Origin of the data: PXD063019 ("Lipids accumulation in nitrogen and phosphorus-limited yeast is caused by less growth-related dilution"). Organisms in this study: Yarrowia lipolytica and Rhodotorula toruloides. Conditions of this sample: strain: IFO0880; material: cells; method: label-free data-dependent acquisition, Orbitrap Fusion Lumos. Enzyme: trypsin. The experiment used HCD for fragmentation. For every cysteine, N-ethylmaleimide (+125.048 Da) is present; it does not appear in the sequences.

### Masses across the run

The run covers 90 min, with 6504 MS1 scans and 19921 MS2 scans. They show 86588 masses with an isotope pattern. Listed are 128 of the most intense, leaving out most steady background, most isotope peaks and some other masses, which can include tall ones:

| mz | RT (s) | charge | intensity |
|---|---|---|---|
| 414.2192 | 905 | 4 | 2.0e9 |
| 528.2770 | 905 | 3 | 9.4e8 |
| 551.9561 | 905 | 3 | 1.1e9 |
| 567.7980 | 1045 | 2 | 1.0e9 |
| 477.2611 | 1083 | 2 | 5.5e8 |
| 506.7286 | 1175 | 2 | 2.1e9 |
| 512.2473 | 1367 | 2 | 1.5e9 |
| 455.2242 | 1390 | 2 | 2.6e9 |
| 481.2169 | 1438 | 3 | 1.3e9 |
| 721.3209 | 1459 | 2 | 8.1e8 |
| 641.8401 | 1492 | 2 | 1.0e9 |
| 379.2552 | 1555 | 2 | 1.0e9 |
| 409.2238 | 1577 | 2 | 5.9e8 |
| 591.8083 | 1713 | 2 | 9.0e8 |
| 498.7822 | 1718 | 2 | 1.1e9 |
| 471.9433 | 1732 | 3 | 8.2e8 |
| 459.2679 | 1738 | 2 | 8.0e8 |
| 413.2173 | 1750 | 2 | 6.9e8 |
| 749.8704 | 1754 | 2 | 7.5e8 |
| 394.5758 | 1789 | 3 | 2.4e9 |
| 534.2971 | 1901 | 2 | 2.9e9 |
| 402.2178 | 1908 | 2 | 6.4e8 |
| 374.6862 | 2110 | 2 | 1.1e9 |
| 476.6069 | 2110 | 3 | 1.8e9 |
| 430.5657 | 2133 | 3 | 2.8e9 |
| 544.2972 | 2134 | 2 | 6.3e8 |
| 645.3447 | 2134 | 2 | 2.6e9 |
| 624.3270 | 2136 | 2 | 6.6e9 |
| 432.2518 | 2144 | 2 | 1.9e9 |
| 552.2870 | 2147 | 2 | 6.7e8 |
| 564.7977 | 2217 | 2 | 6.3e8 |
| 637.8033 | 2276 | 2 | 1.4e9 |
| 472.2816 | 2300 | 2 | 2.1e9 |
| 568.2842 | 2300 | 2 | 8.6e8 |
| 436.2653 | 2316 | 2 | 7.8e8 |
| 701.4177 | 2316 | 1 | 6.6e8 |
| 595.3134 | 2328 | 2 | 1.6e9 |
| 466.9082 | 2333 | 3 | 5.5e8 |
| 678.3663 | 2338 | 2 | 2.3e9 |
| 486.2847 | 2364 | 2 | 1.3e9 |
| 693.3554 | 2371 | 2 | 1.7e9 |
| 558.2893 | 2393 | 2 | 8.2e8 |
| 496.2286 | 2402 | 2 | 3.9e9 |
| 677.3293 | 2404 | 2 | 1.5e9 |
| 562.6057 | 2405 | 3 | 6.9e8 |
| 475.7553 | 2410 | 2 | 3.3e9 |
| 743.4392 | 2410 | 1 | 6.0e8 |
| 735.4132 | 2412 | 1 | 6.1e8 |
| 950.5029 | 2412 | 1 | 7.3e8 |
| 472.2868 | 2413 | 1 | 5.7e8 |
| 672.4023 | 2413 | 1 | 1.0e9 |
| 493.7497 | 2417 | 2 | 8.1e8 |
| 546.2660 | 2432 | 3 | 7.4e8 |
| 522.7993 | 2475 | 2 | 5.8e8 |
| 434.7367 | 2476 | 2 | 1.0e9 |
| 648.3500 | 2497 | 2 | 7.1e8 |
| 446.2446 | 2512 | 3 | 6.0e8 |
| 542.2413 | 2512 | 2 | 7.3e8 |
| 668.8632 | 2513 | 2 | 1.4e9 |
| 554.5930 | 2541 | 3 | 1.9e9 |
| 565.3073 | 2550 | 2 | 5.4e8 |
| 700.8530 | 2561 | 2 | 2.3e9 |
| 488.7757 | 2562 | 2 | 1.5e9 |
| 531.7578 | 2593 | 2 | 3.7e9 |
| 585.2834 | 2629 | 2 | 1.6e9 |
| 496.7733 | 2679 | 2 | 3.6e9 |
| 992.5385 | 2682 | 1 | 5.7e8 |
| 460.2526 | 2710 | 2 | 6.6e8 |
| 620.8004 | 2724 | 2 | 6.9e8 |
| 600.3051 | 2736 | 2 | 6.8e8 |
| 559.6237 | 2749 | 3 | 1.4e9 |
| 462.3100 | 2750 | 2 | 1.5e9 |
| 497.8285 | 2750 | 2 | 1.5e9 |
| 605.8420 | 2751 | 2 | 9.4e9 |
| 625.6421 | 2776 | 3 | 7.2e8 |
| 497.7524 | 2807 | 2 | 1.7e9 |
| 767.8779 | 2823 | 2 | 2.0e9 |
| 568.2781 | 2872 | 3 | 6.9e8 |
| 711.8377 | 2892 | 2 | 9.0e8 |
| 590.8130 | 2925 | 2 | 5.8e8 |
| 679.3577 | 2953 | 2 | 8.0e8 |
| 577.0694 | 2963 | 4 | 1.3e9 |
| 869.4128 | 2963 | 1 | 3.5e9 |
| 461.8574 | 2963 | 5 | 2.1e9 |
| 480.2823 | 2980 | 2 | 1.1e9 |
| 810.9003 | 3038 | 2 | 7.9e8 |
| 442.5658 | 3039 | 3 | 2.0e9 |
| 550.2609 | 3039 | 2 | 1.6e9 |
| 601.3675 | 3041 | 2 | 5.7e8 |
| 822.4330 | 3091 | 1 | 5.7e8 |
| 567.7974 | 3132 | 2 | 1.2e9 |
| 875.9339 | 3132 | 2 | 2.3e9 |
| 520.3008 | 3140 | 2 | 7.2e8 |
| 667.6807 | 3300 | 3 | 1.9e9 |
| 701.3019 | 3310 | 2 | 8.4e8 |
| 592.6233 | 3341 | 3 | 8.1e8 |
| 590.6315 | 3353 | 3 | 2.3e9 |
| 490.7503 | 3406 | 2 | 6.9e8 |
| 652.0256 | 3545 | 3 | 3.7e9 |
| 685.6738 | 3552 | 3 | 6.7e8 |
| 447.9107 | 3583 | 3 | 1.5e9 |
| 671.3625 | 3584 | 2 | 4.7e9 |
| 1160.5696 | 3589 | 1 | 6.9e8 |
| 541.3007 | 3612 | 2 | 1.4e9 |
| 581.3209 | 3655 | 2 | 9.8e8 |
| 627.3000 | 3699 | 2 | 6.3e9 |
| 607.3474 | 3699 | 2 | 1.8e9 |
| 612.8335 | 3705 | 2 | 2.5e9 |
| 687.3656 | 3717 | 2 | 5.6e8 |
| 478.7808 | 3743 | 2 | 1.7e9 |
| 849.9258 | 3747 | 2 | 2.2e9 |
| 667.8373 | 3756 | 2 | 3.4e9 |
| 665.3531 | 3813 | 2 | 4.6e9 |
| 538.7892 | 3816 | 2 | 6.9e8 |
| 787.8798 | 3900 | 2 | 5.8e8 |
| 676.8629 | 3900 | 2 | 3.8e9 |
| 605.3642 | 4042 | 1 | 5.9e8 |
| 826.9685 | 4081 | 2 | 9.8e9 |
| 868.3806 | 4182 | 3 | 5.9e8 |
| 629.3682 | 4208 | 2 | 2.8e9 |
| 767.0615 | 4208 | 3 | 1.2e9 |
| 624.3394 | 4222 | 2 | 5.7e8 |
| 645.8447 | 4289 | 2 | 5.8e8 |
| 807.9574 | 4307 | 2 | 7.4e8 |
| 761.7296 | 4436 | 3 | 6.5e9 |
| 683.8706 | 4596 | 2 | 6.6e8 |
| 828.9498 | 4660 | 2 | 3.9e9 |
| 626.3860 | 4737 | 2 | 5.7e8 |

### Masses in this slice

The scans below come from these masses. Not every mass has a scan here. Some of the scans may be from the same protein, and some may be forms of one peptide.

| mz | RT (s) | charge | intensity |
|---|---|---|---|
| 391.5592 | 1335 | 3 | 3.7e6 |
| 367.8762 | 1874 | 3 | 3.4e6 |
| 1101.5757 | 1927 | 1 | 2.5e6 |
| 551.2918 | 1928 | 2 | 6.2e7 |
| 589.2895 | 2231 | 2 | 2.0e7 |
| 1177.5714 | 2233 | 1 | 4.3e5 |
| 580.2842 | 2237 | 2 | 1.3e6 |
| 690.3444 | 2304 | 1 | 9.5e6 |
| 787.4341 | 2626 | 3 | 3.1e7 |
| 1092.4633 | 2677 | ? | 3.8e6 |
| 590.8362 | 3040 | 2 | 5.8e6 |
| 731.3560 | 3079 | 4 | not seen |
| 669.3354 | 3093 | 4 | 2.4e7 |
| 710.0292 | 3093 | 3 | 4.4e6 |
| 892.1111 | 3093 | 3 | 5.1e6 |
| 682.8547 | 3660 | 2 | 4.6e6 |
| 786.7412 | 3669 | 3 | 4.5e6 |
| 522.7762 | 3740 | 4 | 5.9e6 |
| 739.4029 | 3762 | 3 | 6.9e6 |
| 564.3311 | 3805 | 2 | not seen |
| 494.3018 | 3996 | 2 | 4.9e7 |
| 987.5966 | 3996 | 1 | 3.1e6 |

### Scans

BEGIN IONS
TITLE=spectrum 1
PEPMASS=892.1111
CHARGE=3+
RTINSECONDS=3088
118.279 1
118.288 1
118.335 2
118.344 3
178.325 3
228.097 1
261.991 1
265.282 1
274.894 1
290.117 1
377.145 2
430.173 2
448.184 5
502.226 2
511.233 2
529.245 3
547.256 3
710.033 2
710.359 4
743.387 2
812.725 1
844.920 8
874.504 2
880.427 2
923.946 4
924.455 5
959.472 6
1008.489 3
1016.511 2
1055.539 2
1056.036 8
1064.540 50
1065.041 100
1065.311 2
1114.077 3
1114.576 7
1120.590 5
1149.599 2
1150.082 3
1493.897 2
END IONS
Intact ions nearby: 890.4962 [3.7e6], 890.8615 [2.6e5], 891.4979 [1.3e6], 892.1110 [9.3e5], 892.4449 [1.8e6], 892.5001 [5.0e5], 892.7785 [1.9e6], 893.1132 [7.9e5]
Putative peptide: ASSMAVPIASAPTTPGDHEERPPLSR (strong)
From: BY PROTMAP: gi|472586646|gb|EMS24165.1| arrestin/PY protein 1 [Rhodosporidium toruloides NP11] gi|647398058|emb|CDR41665.1| RHTO0S06e03994g1_1 [Rhodosporidium toruloides] (FGENESH: predicted gene_3.343, A0A0K3CFP9)
Ions assigned: y20++ 13C 1065.04 | y20++ 1064.54 | y20-NH3++ 1056.04 | y15++ 844.92 | y18++ 959.47 | y9 1120.59 | y17++ 13C 924.46 | b5 448.18 | y17++ 923.95 | b6-H2O 529.25 | b6 547.26 | y21++ 1114.08 | b5-H2O 430.17 | y22++ 1149.60 | y20-H2O++ 1055.54 | b4 377.15 | y16++ 880.43 | internal-SMA 290.12 | b3-H2O 228.10

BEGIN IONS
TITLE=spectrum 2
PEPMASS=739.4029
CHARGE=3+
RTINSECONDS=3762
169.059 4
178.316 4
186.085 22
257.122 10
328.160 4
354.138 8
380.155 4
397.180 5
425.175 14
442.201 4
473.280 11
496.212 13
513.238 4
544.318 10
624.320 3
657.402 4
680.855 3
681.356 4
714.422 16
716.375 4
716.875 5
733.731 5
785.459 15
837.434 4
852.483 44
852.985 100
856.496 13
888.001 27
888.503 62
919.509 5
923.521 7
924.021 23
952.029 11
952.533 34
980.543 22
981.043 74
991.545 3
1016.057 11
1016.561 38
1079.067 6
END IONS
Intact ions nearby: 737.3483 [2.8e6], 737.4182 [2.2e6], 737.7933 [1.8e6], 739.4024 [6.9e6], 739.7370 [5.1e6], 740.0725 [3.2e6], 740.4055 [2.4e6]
Putative peptide: ANAGGAAPARPGAGAGLAAGLAGLAGR (very strong)
From: Uncharacterized protein (FGENESH: predicted gene_5.299, A0A0K3CDB8)
Ions assigned: y20++ 852.48 | y21++ 888.00 | b2 186.09 | y24++ 980.54 | y8 714.42 | y9 785.46 | b6-NH3 425.18 | b7-NH3 496.21 | y10 856.50 | y23++ 952.03 | y25++ 1016.06 | y5 473.28 | y6 544.32 | b3 257.12 | b5-NH3 354.14 | y22++ 923.52 | b18++ 13C 716.88 | precursor-NH3+++ 733.73 | b6 442.20 | b2-NH3 169.06 | b10 837.43 | b17++ 13C 681.36 | b18++ 716.38 | y7 657.40 | b7 513.24 | b17++ 680.86

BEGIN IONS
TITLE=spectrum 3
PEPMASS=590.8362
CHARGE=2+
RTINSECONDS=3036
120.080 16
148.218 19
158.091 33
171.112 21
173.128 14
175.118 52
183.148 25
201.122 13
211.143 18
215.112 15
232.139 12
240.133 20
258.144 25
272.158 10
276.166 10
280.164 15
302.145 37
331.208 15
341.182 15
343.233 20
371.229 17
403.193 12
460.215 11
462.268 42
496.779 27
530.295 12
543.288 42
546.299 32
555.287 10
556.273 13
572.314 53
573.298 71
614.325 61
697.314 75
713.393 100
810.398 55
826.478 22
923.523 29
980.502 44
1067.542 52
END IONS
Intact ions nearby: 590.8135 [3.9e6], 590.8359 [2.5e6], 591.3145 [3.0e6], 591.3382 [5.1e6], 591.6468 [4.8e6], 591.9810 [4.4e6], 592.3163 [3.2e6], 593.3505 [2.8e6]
Putative peptide: LGSPIVAPDGVR (very strong)
From: BY PROTMAP: gi|647397374|emb|CDR40350.1| RHTO0S05e02102g1_1 [Rhodosporidium toruloides] (FGENESH: predicted gene_6.453, A0A0K3CGJ1)
Ions assigned: y7 713.39 | y6 614.33 | y1 175.12 | y5 543.29 | y9++ 462.27 | y1-NH3 158.09 | y9 923.52 | y10-H2O++ 496.78 | internal-PI-CO 183.15 | b3 258.14 | y8 826.48 | b2 171.11 | b3-H2O 240.13 | internal-PI 211.14 | y3 331.21
Probable co-eluting peptide: ISGLIYEETR (2+, m/z 590.81): b2 201.12 | y2 276.17 | b4 371.23 | y5 697.31 | y6 810.40 | y8 980.50

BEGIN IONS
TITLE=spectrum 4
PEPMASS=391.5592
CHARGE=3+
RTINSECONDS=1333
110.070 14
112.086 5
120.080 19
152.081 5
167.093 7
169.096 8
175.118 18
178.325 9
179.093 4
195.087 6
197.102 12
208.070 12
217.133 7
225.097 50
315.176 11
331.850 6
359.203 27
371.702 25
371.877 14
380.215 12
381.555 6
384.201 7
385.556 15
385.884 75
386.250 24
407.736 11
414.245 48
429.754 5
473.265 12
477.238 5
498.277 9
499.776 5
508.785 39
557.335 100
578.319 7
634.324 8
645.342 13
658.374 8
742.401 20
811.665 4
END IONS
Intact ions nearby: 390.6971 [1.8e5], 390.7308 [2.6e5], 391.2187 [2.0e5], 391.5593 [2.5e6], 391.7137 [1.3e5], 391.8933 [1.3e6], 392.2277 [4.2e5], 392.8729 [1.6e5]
Putative peptide: RASVPFRPSR (very strong)
From: BY PROTMAP: gi|472586157|gb|EMS23685.1| minor histocompatibility antigen H13 [Rhodosporidium toruloides NP11] gi|647397757|emb|CDR40993.1| RHTO0S05e10550g1_1 [Rhodosporidium toruloides] (FGENESH: predicted gene_12.299, A0A0K3CMU1)
Ions assigned: precursor-NH3+++ 385.88 | b4 414.25 | y9++ 508.79 | y3 359.20 | y6-NH3++ 371.70 | a4 386.25 | y6-NH3 742.40 | immonium F 120.08 | y1 175.12 | precursor-H2O+++ 385.56 | y5-NH3 645.34 | y8++ 473.27 | y6++ 380.22 | b3 315.18 | b7++ 407.74 | y4-NH3 498.28 | b6 658.37 | immonium R-NH3 112.09 | b9++ 499.78 | y7++ 429.75

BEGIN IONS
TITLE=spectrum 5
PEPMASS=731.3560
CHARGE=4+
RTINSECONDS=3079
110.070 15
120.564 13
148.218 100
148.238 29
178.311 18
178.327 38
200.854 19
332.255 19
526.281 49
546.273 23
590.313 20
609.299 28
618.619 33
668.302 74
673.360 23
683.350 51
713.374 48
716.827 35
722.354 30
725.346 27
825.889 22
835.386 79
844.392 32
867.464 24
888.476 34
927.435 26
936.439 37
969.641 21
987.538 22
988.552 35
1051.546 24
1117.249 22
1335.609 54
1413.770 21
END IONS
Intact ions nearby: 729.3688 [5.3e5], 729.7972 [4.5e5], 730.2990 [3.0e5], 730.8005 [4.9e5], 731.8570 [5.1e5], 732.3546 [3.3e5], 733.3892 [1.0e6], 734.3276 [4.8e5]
Putative peptide: RGSTAPQQHQEDPPGTPSPSALSNALAAH (strong)
From: BY PROTMAP: gi|472586646|gb|EMS24165.1| arrestin/PY protein 1 [Rhodosporidium toruloides NP11] gi|647398058|emb|CDR41665.1| RHTO0S06e03994g1_1 [Rhodosporidium toruloides] (FGENESH: predicted gene_3.343, A0A0K3CFP9)
Ions assigned: b16-H2O++ 835.39 | b12++ 668.30 | b12 1335.61 | y7 683.35 | y11++ 526.28 | b18++ 936.44 | b13++ 716.83 | b16++ 844.39 | b18-H2O++ 927.44 | y11 1051.55 | y9 867.46 | b10++ 546.27 | immonium H 110.07

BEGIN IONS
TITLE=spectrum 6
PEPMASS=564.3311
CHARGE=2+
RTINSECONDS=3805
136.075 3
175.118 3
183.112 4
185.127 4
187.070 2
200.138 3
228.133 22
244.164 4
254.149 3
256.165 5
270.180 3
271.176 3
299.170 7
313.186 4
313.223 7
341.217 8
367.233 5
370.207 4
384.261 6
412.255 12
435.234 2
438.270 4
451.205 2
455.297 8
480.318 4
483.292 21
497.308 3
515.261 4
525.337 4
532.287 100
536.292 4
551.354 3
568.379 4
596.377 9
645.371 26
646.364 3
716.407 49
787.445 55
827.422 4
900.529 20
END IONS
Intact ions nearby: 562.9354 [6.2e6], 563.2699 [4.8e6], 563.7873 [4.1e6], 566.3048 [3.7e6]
Putative peptide: AGVLAALPPYR (very strong)
From: BY PROTMAP: gi|472587693|gb|EMS25189.1| DNA polymerase phi subunit [Rhodosporidium toruloides NP11] gi|647398750|emb|CDR42965.1| RHTO0S07e05952g1_1 [Rhodosporidium toruloides] (FGENESH: predicted gene_7.177, A0A0K3CL55)
Ions assigned: y4 532.29 | y7 787.45 | y6 716.41 | y5 645.37 | b3 228.13 | b6 483.29 | y8 900.53 | b5 412.26 | b7 596.38 | b4 341.22 | a6 455.30 | a4 313.22 | a5 384.26 | internal-LAA 256.17 | internal-LA 185.13 | a7 568.38 | y4-NH3 515.26 | y1 175.12 | a3 200.14 | internal-GVL 270.18 | immonium Y 136.08 | y3 435.23

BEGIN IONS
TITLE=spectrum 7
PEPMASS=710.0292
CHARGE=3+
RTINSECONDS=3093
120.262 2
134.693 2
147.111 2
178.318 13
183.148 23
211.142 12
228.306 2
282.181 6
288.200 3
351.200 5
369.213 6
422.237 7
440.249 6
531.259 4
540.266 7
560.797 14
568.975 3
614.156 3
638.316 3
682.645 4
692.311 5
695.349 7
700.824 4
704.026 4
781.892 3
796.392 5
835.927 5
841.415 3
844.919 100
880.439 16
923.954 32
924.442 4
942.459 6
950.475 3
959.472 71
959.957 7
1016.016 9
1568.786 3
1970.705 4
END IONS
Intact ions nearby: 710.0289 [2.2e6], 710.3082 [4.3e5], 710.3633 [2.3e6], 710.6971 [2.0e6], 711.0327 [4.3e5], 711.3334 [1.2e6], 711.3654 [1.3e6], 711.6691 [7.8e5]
Against scan 1, the neutral mass is about 546.25 Da lighter. The two peak together, so the shorter may have broken off the longer in the ion source. Shared peaks include that scan's y15++, y16++, y17++ and y18++.
Putative peptide: PIASAPTTPGDHEERPPLSR (strong)
From: BY PROTMAP: gi|472586646|gb|EMS24165.1| arrestin/PY protein 1 [Rhodosporidium toruloides NP11] gi|647398058|emb|CDR41665.1| RHTO0S06e03994g1_1 [Rhodosporidium toruloides] (FGENESH: predicted gene_3.343, A0A0K3CFP9)
Ions assigned: y15++ 844.92 | y18++ 959.47 | y17++ 923.95 | a2 183.15 | y16++ 880.44 | y9++ 560.80 | b2 211.14 | y19++ 1016.02 | y12++ 695.35 | b5-H2O 422.24 | b3 282.18 | b4 369.21 | b5 440.25 | y14++ 796.39 | b4-H2O 351.20 | precursor-H2O+++ 704.03 | y18-H2O++ 950.48

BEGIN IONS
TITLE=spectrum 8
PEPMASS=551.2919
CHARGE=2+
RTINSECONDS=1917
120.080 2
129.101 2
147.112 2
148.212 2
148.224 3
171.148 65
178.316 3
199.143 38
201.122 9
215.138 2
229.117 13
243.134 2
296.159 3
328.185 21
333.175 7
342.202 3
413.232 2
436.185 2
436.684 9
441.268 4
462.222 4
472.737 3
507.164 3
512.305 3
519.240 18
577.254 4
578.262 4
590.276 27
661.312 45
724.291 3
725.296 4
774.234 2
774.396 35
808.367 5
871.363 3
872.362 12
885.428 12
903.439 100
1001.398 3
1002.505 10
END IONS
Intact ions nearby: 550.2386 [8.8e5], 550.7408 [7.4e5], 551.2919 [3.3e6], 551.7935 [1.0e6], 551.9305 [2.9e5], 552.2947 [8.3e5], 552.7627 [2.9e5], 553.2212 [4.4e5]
Putative peptide: VVELAAGEGEK (very strong)
From: BY PROTMAP: gi|472587693|gb|EMS25189.1| DNA polymerase phi subunit [Rhodosporidium toruloides NP11] gi|647398750|emb|CDR42965.1| RHTO0S07e05952g1_1 [Rhodosporidium toruloides] (FGENESH: predicted gene_7.177, A0A0K3CL55)
Ions assigned: y9 903.44 | a2 171.15 | y7 661.31 | b2 199.14 | y8 774.40 | y6 590.28 | b3 328.19 | y5 519.24 | internal-VE 229.12 | y9-H2O 885.43 | y10 1002.51 | internal-VE-CO 201.12 | y3 333.18 | y4 462.22 | b4 441.27 | b5 512.31 | internal-VEL 342.20 | internal-EL-CO 215.14 | y1 147.11 | internal-EL 243.13 | y1-H2O 129.10

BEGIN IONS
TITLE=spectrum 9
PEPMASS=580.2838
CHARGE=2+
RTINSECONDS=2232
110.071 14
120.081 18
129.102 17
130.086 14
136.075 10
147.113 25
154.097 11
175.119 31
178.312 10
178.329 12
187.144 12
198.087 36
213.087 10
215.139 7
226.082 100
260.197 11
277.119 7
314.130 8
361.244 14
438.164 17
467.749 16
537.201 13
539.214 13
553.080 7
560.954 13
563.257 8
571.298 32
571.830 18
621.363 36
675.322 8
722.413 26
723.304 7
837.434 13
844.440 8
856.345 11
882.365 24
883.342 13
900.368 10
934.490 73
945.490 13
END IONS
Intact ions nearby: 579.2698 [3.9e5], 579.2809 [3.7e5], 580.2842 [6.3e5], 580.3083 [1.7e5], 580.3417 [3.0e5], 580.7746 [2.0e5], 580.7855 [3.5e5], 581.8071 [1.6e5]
Putative peptide: QD(-18.01)PDTPYTLK (strong)
From: BY PROTMAP: gi|472587693|gb|EMS25189.1| DNA polymerase phi subunit [Rhodosporidium toruloides NP11] gi|647398750|emb|CDR42965.1| RHTO0S07e05952g1_1 [Rhodosporidium toruloides] (FGENESH: predicted gene_7.177, A0A0K3CL55)
Ions assigned: b2 226.08 | y8 934.49 | a2 198.09 | y5 621.36 | y6 722.41 | y1 147.11 | b8-H2O 882.37 | b4 438.16 | y1-H2O 129.10 | y8++ 467.75 | y3 361.24 | y1-NH3 130.09 | b8-NH3 883.34 | y7 837.43 | b5 539.21 | internal-TL-CO 187.14 | y2 260.20 | b8 900.37 | immonium Y 136.08 | internal-PD 213.09 | internal-TL 215.14

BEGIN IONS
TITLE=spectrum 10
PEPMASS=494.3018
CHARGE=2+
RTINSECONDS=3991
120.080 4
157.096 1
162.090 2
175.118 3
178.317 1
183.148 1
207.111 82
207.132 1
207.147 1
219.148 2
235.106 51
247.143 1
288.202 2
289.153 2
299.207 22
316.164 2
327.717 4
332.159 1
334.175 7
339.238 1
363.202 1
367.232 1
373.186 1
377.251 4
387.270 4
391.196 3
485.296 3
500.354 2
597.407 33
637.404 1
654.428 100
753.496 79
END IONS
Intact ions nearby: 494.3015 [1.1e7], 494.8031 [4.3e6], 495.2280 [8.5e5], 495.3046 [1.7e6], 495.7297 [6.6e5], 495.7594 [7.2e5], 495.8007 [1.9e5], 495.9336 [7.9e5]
Putative peptide: SFVGPIVLR (very strong)
From: BY PROTMAP: gi|472587693|gb|EMS25189.1| DNA polymerase phi subunit [Rhodosporidium toruloides NP11] gi|647398750|emb|CDR42965.1| RHTO0S07e05952g1_1 [Rhodosporidium toruloides] (FGENESH: predicted gene_7.177, A0A0K3CL55)
Ions assigned: y6 654.43 | a2 207.11 | y7 753.50 | b2 235.11 | y5 597.41 | y5++ 299.21 | b3 334.18 | y6++ 327.72 | immonium F 120.08 | y7++ 377.25 | y3 387.27 | y1 175.12 | precursor-H2O++ 485.30 | b4 391.20 | y4 500.35 | y2 288.20 | internal-FV-CO 219.15 | b3-H2O 316.16 | y6-NH3 637.40 | internal-VG 157.10 | a4 363.20 | internal-FV 247.14 | b4-H2O 373.19 | internal-VGPI 367.23

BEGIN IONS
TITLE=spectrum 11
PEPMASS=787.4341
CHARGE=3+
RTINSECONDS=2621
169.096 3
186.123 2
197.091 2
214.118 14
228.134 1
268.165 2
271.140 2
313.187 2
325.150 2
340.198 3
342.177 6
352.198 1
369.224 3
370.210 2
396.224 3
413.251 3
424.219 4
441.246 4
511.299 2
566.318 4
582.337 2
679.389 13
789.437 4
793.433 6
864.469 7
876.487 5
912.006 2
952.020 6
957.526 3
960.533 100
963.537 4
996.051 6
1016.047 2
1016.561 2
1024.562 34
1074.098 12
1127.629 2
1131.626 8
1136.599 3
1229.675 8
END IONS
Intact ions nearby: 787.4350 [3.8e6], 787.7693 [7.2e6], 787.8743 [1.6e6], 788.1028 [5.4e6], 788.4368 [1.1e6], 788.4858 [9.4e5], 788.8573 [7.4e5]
Putative peptide: VNVGAPAPRPAAQPAVANPAAAPPR (very strong)
From: Uncharacterized protein (FGENESH: predicted gene_5.299, A0A0K3CDB8)
Ions assigned: y20++ 960.53 | y22++ 1024.56 | b2 214.12 | y7 679.39 | y23++ 1074.10 | y12 1131.63 | b13 1229.68 | y9 864.47 | internal-NVGA 342.18 | y21++ 996.05 | b21-H2O++ 952.02 | y8 793.43 | y18++ 876.49 | y10 963.54 | b5 441.25 | b5-NH3 424.22 | y12++ 566.32 | internal-QPAV 396.22 | y3 369.22 | internal-AP 169.10 | y7++ 340.20 | a5 413.25 | internal-NVG 271.14 | a2 186.12 | y22-NH3++ 1016.05 | y19++ 912.01 | b3 313.19 | y5 511.30 | b2-NH3 197.09 | internal-PAV 268.17 | y6 582.34 | b4 370.21 | internal-VGA 228.13 | b4-H2O 352.20

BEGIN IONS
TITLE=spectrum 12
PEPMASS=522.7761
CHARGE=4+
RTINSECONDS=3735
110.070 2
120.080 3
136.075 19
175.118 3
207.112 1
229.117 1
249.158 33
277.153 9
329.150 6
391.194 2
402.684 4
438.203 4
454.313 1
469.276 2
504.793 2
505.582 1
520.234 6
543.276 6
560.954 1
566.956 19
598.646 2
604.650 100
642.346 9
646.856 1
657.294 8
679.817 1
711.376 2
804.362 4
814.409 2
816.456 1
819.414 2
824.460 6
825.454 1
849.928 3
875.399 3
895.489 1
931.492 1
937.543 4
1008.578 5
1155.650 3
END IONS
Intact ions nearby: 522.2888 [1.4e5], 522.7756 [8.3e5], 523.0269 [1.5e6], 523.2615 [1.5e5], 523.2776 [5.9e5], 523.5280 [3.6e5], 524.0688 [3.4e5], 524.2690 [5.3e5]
Putative peptide: YILALRPESGIAFHETDR (very strong)
From: BY PROTMAP: gi|647397374|emb|CDR40350.1| RHTO0S05e02102g1_1 [Rhodosporidium toruloides] (FGENESH: predicted gene_6.453, A0A0K3CGJ1)
Ions assigned: y16+++ 604.65 | a2 249.16 | y15+++ 566.96 | immonium Y 136.08 | b2 277.15 | y17+++ 642.35 | y5 657.29 | y14+++ 543.28 | y5++ 329.15 | y4 520.23 | y7++ 438.20 | y6 804.36 | y6++ 402.68 | y1 175.12 | y7 875.40 | immonium F 120.08 | y15++ 849.93 | immonium H 110.07 | y3 391.19 | y14++ 814.41 | y12++ 679.82 | y13+++ 505.58 | internal-LALR 454.31

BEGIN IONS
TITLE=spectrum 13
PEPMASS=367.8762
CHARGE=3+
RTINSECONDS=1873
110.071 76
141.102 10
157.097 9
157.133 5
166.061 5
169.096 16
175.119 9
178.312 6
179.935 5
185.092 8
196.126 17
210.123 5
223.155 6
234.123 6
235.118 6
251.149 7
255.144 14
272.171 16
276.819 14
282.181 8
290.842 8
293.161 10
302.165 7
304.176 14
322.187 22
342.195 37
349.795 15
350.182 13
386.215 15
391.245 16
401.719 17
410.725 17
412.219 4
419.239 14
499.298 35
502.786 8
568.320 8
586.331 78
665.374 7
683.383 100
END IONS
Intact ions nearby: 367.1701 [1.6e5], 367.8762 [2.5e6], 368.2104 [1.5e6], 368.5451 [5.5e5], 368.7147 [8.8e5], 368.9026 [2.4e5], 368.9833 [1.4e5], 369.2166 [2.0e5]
Putative peptide: PAIHPSLNPR (very strong)
From: BY PROTMAP: gi|647397374|emb|CDR40350.1| RHTO0S05e02102g1_1 [Rhodosporidium toruloides] (FGENESH: predicted gene_6.453, A0A0K3CGJ1)
Ions assigned: y6 683.38 | y5 586.33 | immonium H 110.07 | y6++ 342.20 | y4 499.30 | internal-AIH 322.19 | y7++ 410.73 | y7-H2O++ 401.72 | y2 272.17 | a4 391.25 | b2 169.10 | y3 386.22 | y2-NH3 255.14 | b4 419.24 | a2 141.10 | b6-H2O++ 293.16 | y1 175.12 | internal-PS-CO 157.10 | y9++ 502.79 | internal-PS 185.09 | y5-H2O 568.32 | b3 282.18 | internal-IH 251.15 | b6++ 302.17 | y6-H2O 665.37 | internal-HP 235.12 | internal-IH-CO 223.16 | b4++ 210.12 | internal-PSLN 412.22

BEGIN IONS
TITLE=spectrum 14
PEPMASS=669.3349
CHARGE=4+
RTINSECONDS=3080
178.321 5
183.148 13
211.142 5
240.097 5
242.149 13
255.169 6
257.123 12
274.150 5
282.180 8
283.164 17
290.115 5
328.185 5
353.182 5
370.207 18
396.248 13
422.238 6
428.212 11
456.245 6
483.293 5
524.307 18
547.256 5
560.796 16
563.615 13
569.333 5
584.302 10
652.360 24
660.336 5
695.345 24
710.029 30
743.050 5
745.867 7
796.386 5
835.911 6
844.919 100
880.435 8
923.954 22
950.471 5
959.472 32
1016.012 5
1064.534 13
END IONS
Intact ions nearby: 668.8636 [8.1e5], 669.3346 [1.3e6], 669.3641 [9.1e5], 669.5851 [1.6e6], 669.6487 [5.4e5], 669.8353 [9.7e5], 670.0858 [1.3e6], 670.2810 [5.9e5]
Same neutral mass as scan 1, at another charge and at about the same time. The peaks in common include that scan's b6, y15++, y16++, y17++, y18++ and y20++.
Putative peptide: ASSMAVPIASAPTTPGDHEERPPLSR (strong)
From: BY PROTMAP: gi|472586646|gb|EMS24165.1| arrestin/PY protein 1 [Rhodosporidium toruloides NP11] gi|647398058|emb|CDR41665.1| RHTO0S06e03994g1_1 [Rhodosporidium toruloides] (FGENESH: predicted gene_3.343, A0A0K3CFP9)
Ions assigned: y15++ 844.92 | y18++ 959.47 | y20+++ 710.03 | y12++ 695.35 | y17++ 923.95 | y9++ 560.80 | internal-PI-CO 183.15 | y20++ 1064.53 | y15+++ 563.62 | y16++ 880.44 | internal-PIA 282.18 | y13++ 745.87 | y15-H2O++ 835.91 | internal-PI 211.14 | y19++ 1016.01 | y14++ 796.39 | y21+++ 743.05 | internal-SMA 290.12 | y5 569.33 | b6 547.26 | y18-H2O++ 950.47

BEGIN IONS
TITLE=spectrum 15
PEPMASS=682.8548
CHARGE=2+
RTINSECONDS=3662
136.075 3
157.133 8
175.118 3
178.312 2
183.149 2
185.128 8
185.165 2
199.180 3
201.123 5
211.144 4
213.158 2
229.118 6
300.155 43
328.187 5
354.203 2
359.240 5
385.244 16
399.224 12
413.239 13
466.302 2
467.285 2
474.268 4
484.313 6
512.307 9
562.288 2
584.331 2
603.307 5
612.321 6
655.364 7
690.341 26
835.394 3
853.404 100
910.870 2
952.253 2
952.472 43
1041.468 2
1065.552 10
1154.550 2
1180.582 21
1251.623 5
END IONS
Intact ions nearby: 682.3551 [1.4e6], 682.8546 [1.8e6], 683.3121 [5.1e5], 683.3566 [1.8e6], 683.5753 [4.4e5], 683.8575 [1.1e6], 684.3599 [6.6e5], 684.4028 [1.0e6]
Putative peptide: LADLVYSEDALR (very strong)
From: BY PROTMAP: gi|647397374|emb|CDR40350.1| RHTO0S05e02102g1_1 [Rhodosporidium toruloides] (FGENESH: predicted gene_6.453, A0A0K3CGJ1)
Ions assigned: y7 853.40 | b3 300.16 | y8 952.47 | y6 690.34 | y10 1180.58 | a4 385.24 | b4 413.24 | internal-ADLV 399.22 | y9 1065.55 | b5 512.31 | a2 157.13 | b2 185.13 | a5 484.31 | internal-DL 229.12 | internal-DL-CO 201.12 | internal-DLV 328.19 | y5 603.31 | y11 1251.62 | y3 359.24 | y4 474.27 | y1 175.12 | immonium Y 136.08 | y7-H2O 835.39 | internal-LV-CO 185.17 | internal-LV 213.16

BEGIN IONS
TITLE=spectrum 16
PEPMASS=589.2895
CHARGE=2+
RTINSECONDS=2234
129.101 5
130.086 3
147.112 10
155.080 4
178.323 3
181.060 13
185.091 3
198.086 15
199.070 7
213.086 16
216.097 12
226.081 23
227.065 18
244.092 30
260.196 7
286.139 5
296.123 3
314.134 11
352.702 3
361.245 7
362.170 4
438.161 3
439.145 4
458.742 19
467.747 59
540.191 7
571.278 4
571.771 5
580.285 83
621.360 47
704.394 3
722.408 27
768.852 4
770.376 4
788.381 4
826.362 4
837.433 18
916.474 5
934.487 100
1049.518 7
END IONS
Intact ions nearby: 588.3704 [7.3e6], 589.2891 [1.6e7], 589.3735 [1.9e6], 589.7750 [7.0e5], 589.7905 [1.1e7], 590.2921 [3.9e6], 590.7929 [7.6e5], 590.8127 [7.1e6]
Against scan 9, this peptide measures about 18.01 Da heavier. Recurring here: that scan's y1, y2, y3, y5, y6, y7, y8 and y8++. Moved by the same mass: scan 9's b2 to 244.09.
Putative peptide: QDPDTPYTLK (very strong)
From: BY PROTMAP: gi|472587693|gb|EMS25189.1| DNA polymerase phi subunit [Rhodosporidium toruloides NP11] gi|647398750|emb|CDR42965.1| RHTO0S07e05952g1_1 [Rhodosporidium toruloides] (FGENESH: predicted gene_7.177, A0A0K3CL55)
Ions assigned: y8 934.49 | precursor-H2O++ 580.29 | y8++ 467.75 | y5 621.36 | b2 244.09 | y6 722.41 | b2-H2O 226.08 | y8-H2O++ 458.74 | b2-NH3 227.07 | y7 837.43 | internal-DP 213.09 | a2 216.10 | internal-PDT 314.13 | y1 147.11 | y3 361.25 | y2 260.20 | y9 1049.52 | b5-NH3 540.19 | y8-H2O 916.47 | y1-H2O 129.10 | b4-NH3 439.15 | internal-TPY 362.17 | y6-H2O++ 352.70 | y1-NH3 130.09 | internal-PDT-H2O 296.12 | y6-H2O 704.39 | internal-DP-CO 185.09 | b4-H2O 438.16

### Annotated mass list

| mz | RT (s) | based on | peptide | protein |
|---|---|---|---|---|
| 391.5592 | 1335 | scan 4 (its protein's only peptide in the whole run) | RASVPFRPSR | BY PROTMAP: gi|472586157|gb|EMS23685.1| minor histocompatibility antigen H13 [Rhodosporidium toruloides NP11] gi|647397757|emb|CDR40993.1| RHTO0S05e10550g1_1 [Rhodosporidium toruloides] (A0A0K3CMU1) (rests on one peptide) |
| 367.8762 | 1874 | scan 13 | PAIHPSLNPR | BY PROTMAP: gi|647397374|emb|CDR40350.1| RHTO0S05e02102g1_1 [Rhodosporidium toruloides] (A0A0K3CGJ1) |
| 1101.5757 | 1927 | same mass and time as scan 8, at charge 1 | VVELAAGEGEK | BY PROTMAP: gi|472587693|gb|EMS25189.1| DNA polymerase phi subunit [Rhodosporidium toruloides NP11] gi|647398750|emb|CDR42965.1| RHTO0S07e05952g1_1 [Rhodosporidium toruloides] (A0A0K3CL55) |
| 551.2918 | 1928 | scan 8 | VVELAAGEGEK | BY PROTMAP: gi|472587693|gb|EMS25189.1| DNA polymerase phi subunit [Rhodosporidium toruloides NP11] gi|647398750|emb|CDR42965.1| RHTO0S07e05952g1_1 [Rhodosporidium toruloides] (A0A0K3CL55) |
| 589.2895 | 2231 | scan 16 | QDPDTPYTLK | BY PROTMAP: gi|472587693|gb|EMS25189.1| DNA polymerase phi subunit [Rhodosporidium toruloides NP11] gi|647398750|emb|CDR42965.1| RHTO0S07e05952g1_1 [Rhodosporidium toruloides] (A0A0K3CL55) |
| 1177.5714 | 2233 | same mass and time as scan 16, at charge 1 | QDPDTPYTLK | BY PROTMAP: gi|472587693|gb|EMS25189.1| DNA polymerase phi subunit [Rhodosporidium toruloides NP11] gi|647398750|emb|CDR42965.1| RHTO0S07e05952g1_1 [Rhodosporidium toruloides] (A0A0K3CL55) |
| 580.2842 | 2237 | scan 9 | QD(-18.01)PDTPYTLK | BY PROTMAP: gi|472587693|gb|EMS25189.1| DNA polymerase phi subunit [Rhodosporidium toruloides NP11] gi|647398750|emb|CDR42965.1| RHTO0S07e05952g1_1 [Rhodosporidium toruloides] (A0A0K3CL55) |
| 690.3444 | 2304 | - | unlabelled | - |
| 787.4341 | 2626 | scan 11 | VNVGAPAPRPAAQPAVANPAAAPPR | Uncharacterized protein (A0A0K3CDB8) |
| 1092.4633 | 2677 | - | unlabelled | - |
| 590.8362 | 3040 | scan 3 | LGSPIVAPDGVR | BY PROTMAP: gi|647397374|emb|CDR40350.1| RHTO0S05e02102g1_1 [Rhodosporidium toruloides] (A0A0K3CGJ1) |
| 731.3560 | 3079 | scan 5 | RGSTAPQQHQEDPPGTPSPSALSNALAAH | BY PROTMAP: gi|472586646|gb|EMS24165.1| arrestin/PY protein 1 [Rhodosporidium toruloides NP11] gi|647398058|emb|CDR41665.1| RHTO0S06e03994g1_1 [Rhodosporidium toruloides] (A0A0K3CFP9) |
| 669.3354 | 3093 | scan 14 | ASSMAVPIASAPTTPGDHEERPPLSR | BY PROTMAP: gi|472586646|gb|EMS24165.1| arrestin/PY protein 1 [Rhodosporidium toruloides NP11] gi|647398058|emb|CDR41665.1| RHTO0S06e03994g1_1 [Rhodosporidium toruloides] (A0A0K3CFP9) |
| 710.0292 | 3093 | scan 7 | PIASAPTTPGDHEERPPLSR | BY PROTMAP: gi|472586646|gb|EMS24165.1| arrestin/PY protein 1 [Rhodosporidium toruloides NP11] gi|647398058|emb|CDR41665.1| RHTO0S06e03994g1_1 [Rhodosporidium toruloides] (A0A0K3CFP9) |
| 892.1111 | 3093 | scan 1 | ASSMAVPIASAPTTPGDHEERPPLSR | BY PROTMAP: gi|472586646|gb|EMS24165.1| arrestin/PY protein 1 [Rhodosporidium toruloides NP11] gi|647398058|emb|CDR41665.1| RHTO0S06e03994g1_1 [Rhodosporidium toruloides] (A0A0K3CFP9) |
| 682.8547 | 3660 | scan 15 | LADLVYSEDALR | BY PROTMAP: gi|647397374|emb|CDR40350.1| RHTO0S05e02102g1_1 [Rhodosporidium toruloides] (A0A0K3CGJ1) |
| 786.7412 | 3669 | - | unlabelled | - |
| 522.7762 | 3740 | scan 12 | YILALRPESGIAFHETDR | BY PROTMAP: gi|647397374|emb|CDR40350.1| RHTO0S05e02102g1_1 [Rhodosporidium toruloides] (A0A0K3CGJ1) |
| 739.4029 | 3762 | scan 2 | ANAGGAAPARPGAGAGLAAGLAGLAGR | Uncharacterized protein (A0A0K3CDB8) |
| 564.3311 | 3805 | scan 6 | AGVLAALPPYR | BY PROTMAP: gi|472587693|gb|EMS25189.1| DNA polymerase phi subunit [Rhodosporidium toruloides NP11] gi|647398750|emb|CDR42965.1| RHTO0S07e05952g1_1 [Rhodosporidium toruloides] (A0A0K3CL55) |
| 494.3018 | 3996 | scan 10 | SFVGPIVLR | BY PROTMAP: gi|472587693|gb|EMS25189.1| DNA polymerase phi subunit [Rhodosporidium toruloides NP11] gi|647398750|emb|CDR42965.1| RHTO0S07e05952g1_1 [Rhodosporidium toruloides] (A0A0K3CL55) |
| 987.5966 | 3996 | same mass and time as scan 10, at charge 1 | SFVGPIVLR | BY PROTMAP: gi|472587693|gb|EMS25189.1| DNA polymerase phi subunit [Rhodosporidium toruloides NP11] gi|647398750|emb|CDR42965.1| RHTO0S07e05952g1_1 [Rhodosporidium toruloides] (A0A0K3CL55) |

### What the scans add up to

- Scans 1, 5, 7 and 14: 3 peptides of BY PROTMAP: gi|472586646|gb|EMS24165.1| arrestin/PY protein 1 [Rhodosporidium toruloides NP11] gi|647398058|emb|CDR41665.1| RHTO0S06e03994g1_1 [Rhodosporidium toruloides] (FGENESH: predicted gene_3.343, A0A0K3CFP9). These scans cover residues 611-636 and 682-710 of its 915 residues.
- Scans 2 and 11: 2 peptides of Uncharacterized protein (FGENESH: predicted gene_5.299, A0A0K3CDB8). These scans cover residues 982-1006 and 1046-1072 of its 1079 residues.
- Scans 3, 12, 13 and 15: 4 peptides of BY PROTMAP: gi|647397374|emb|CDR40350.1| RHTO0S05e02102g1_1 [Rhodosporidium toruloides] (FGENESH: predicted gene_6.453, A0A0K3CGJ1). These scans cover residues 109-126, 898-907, 1069-1080 and 1187-1198 of its 1298 residues.
- Scans 6, 8, 9, 10 and 16: 4 peptides of BY PROTMAP: gi|472587693|gb|EMS25189.1| DNA polymerase phi subunit [Rhodosporidium toruloides NP11] gi|647398750|emb|CDR42965.1| RHTO0S07e05952g1_1 [Rhodosporidium toruloides] (FGENESH: predicted gene_7.177, A0A0K3CL55). These scans cover residues 51-60, 725-733, 1044-1054 and 1084-1094 of its 1271 residues.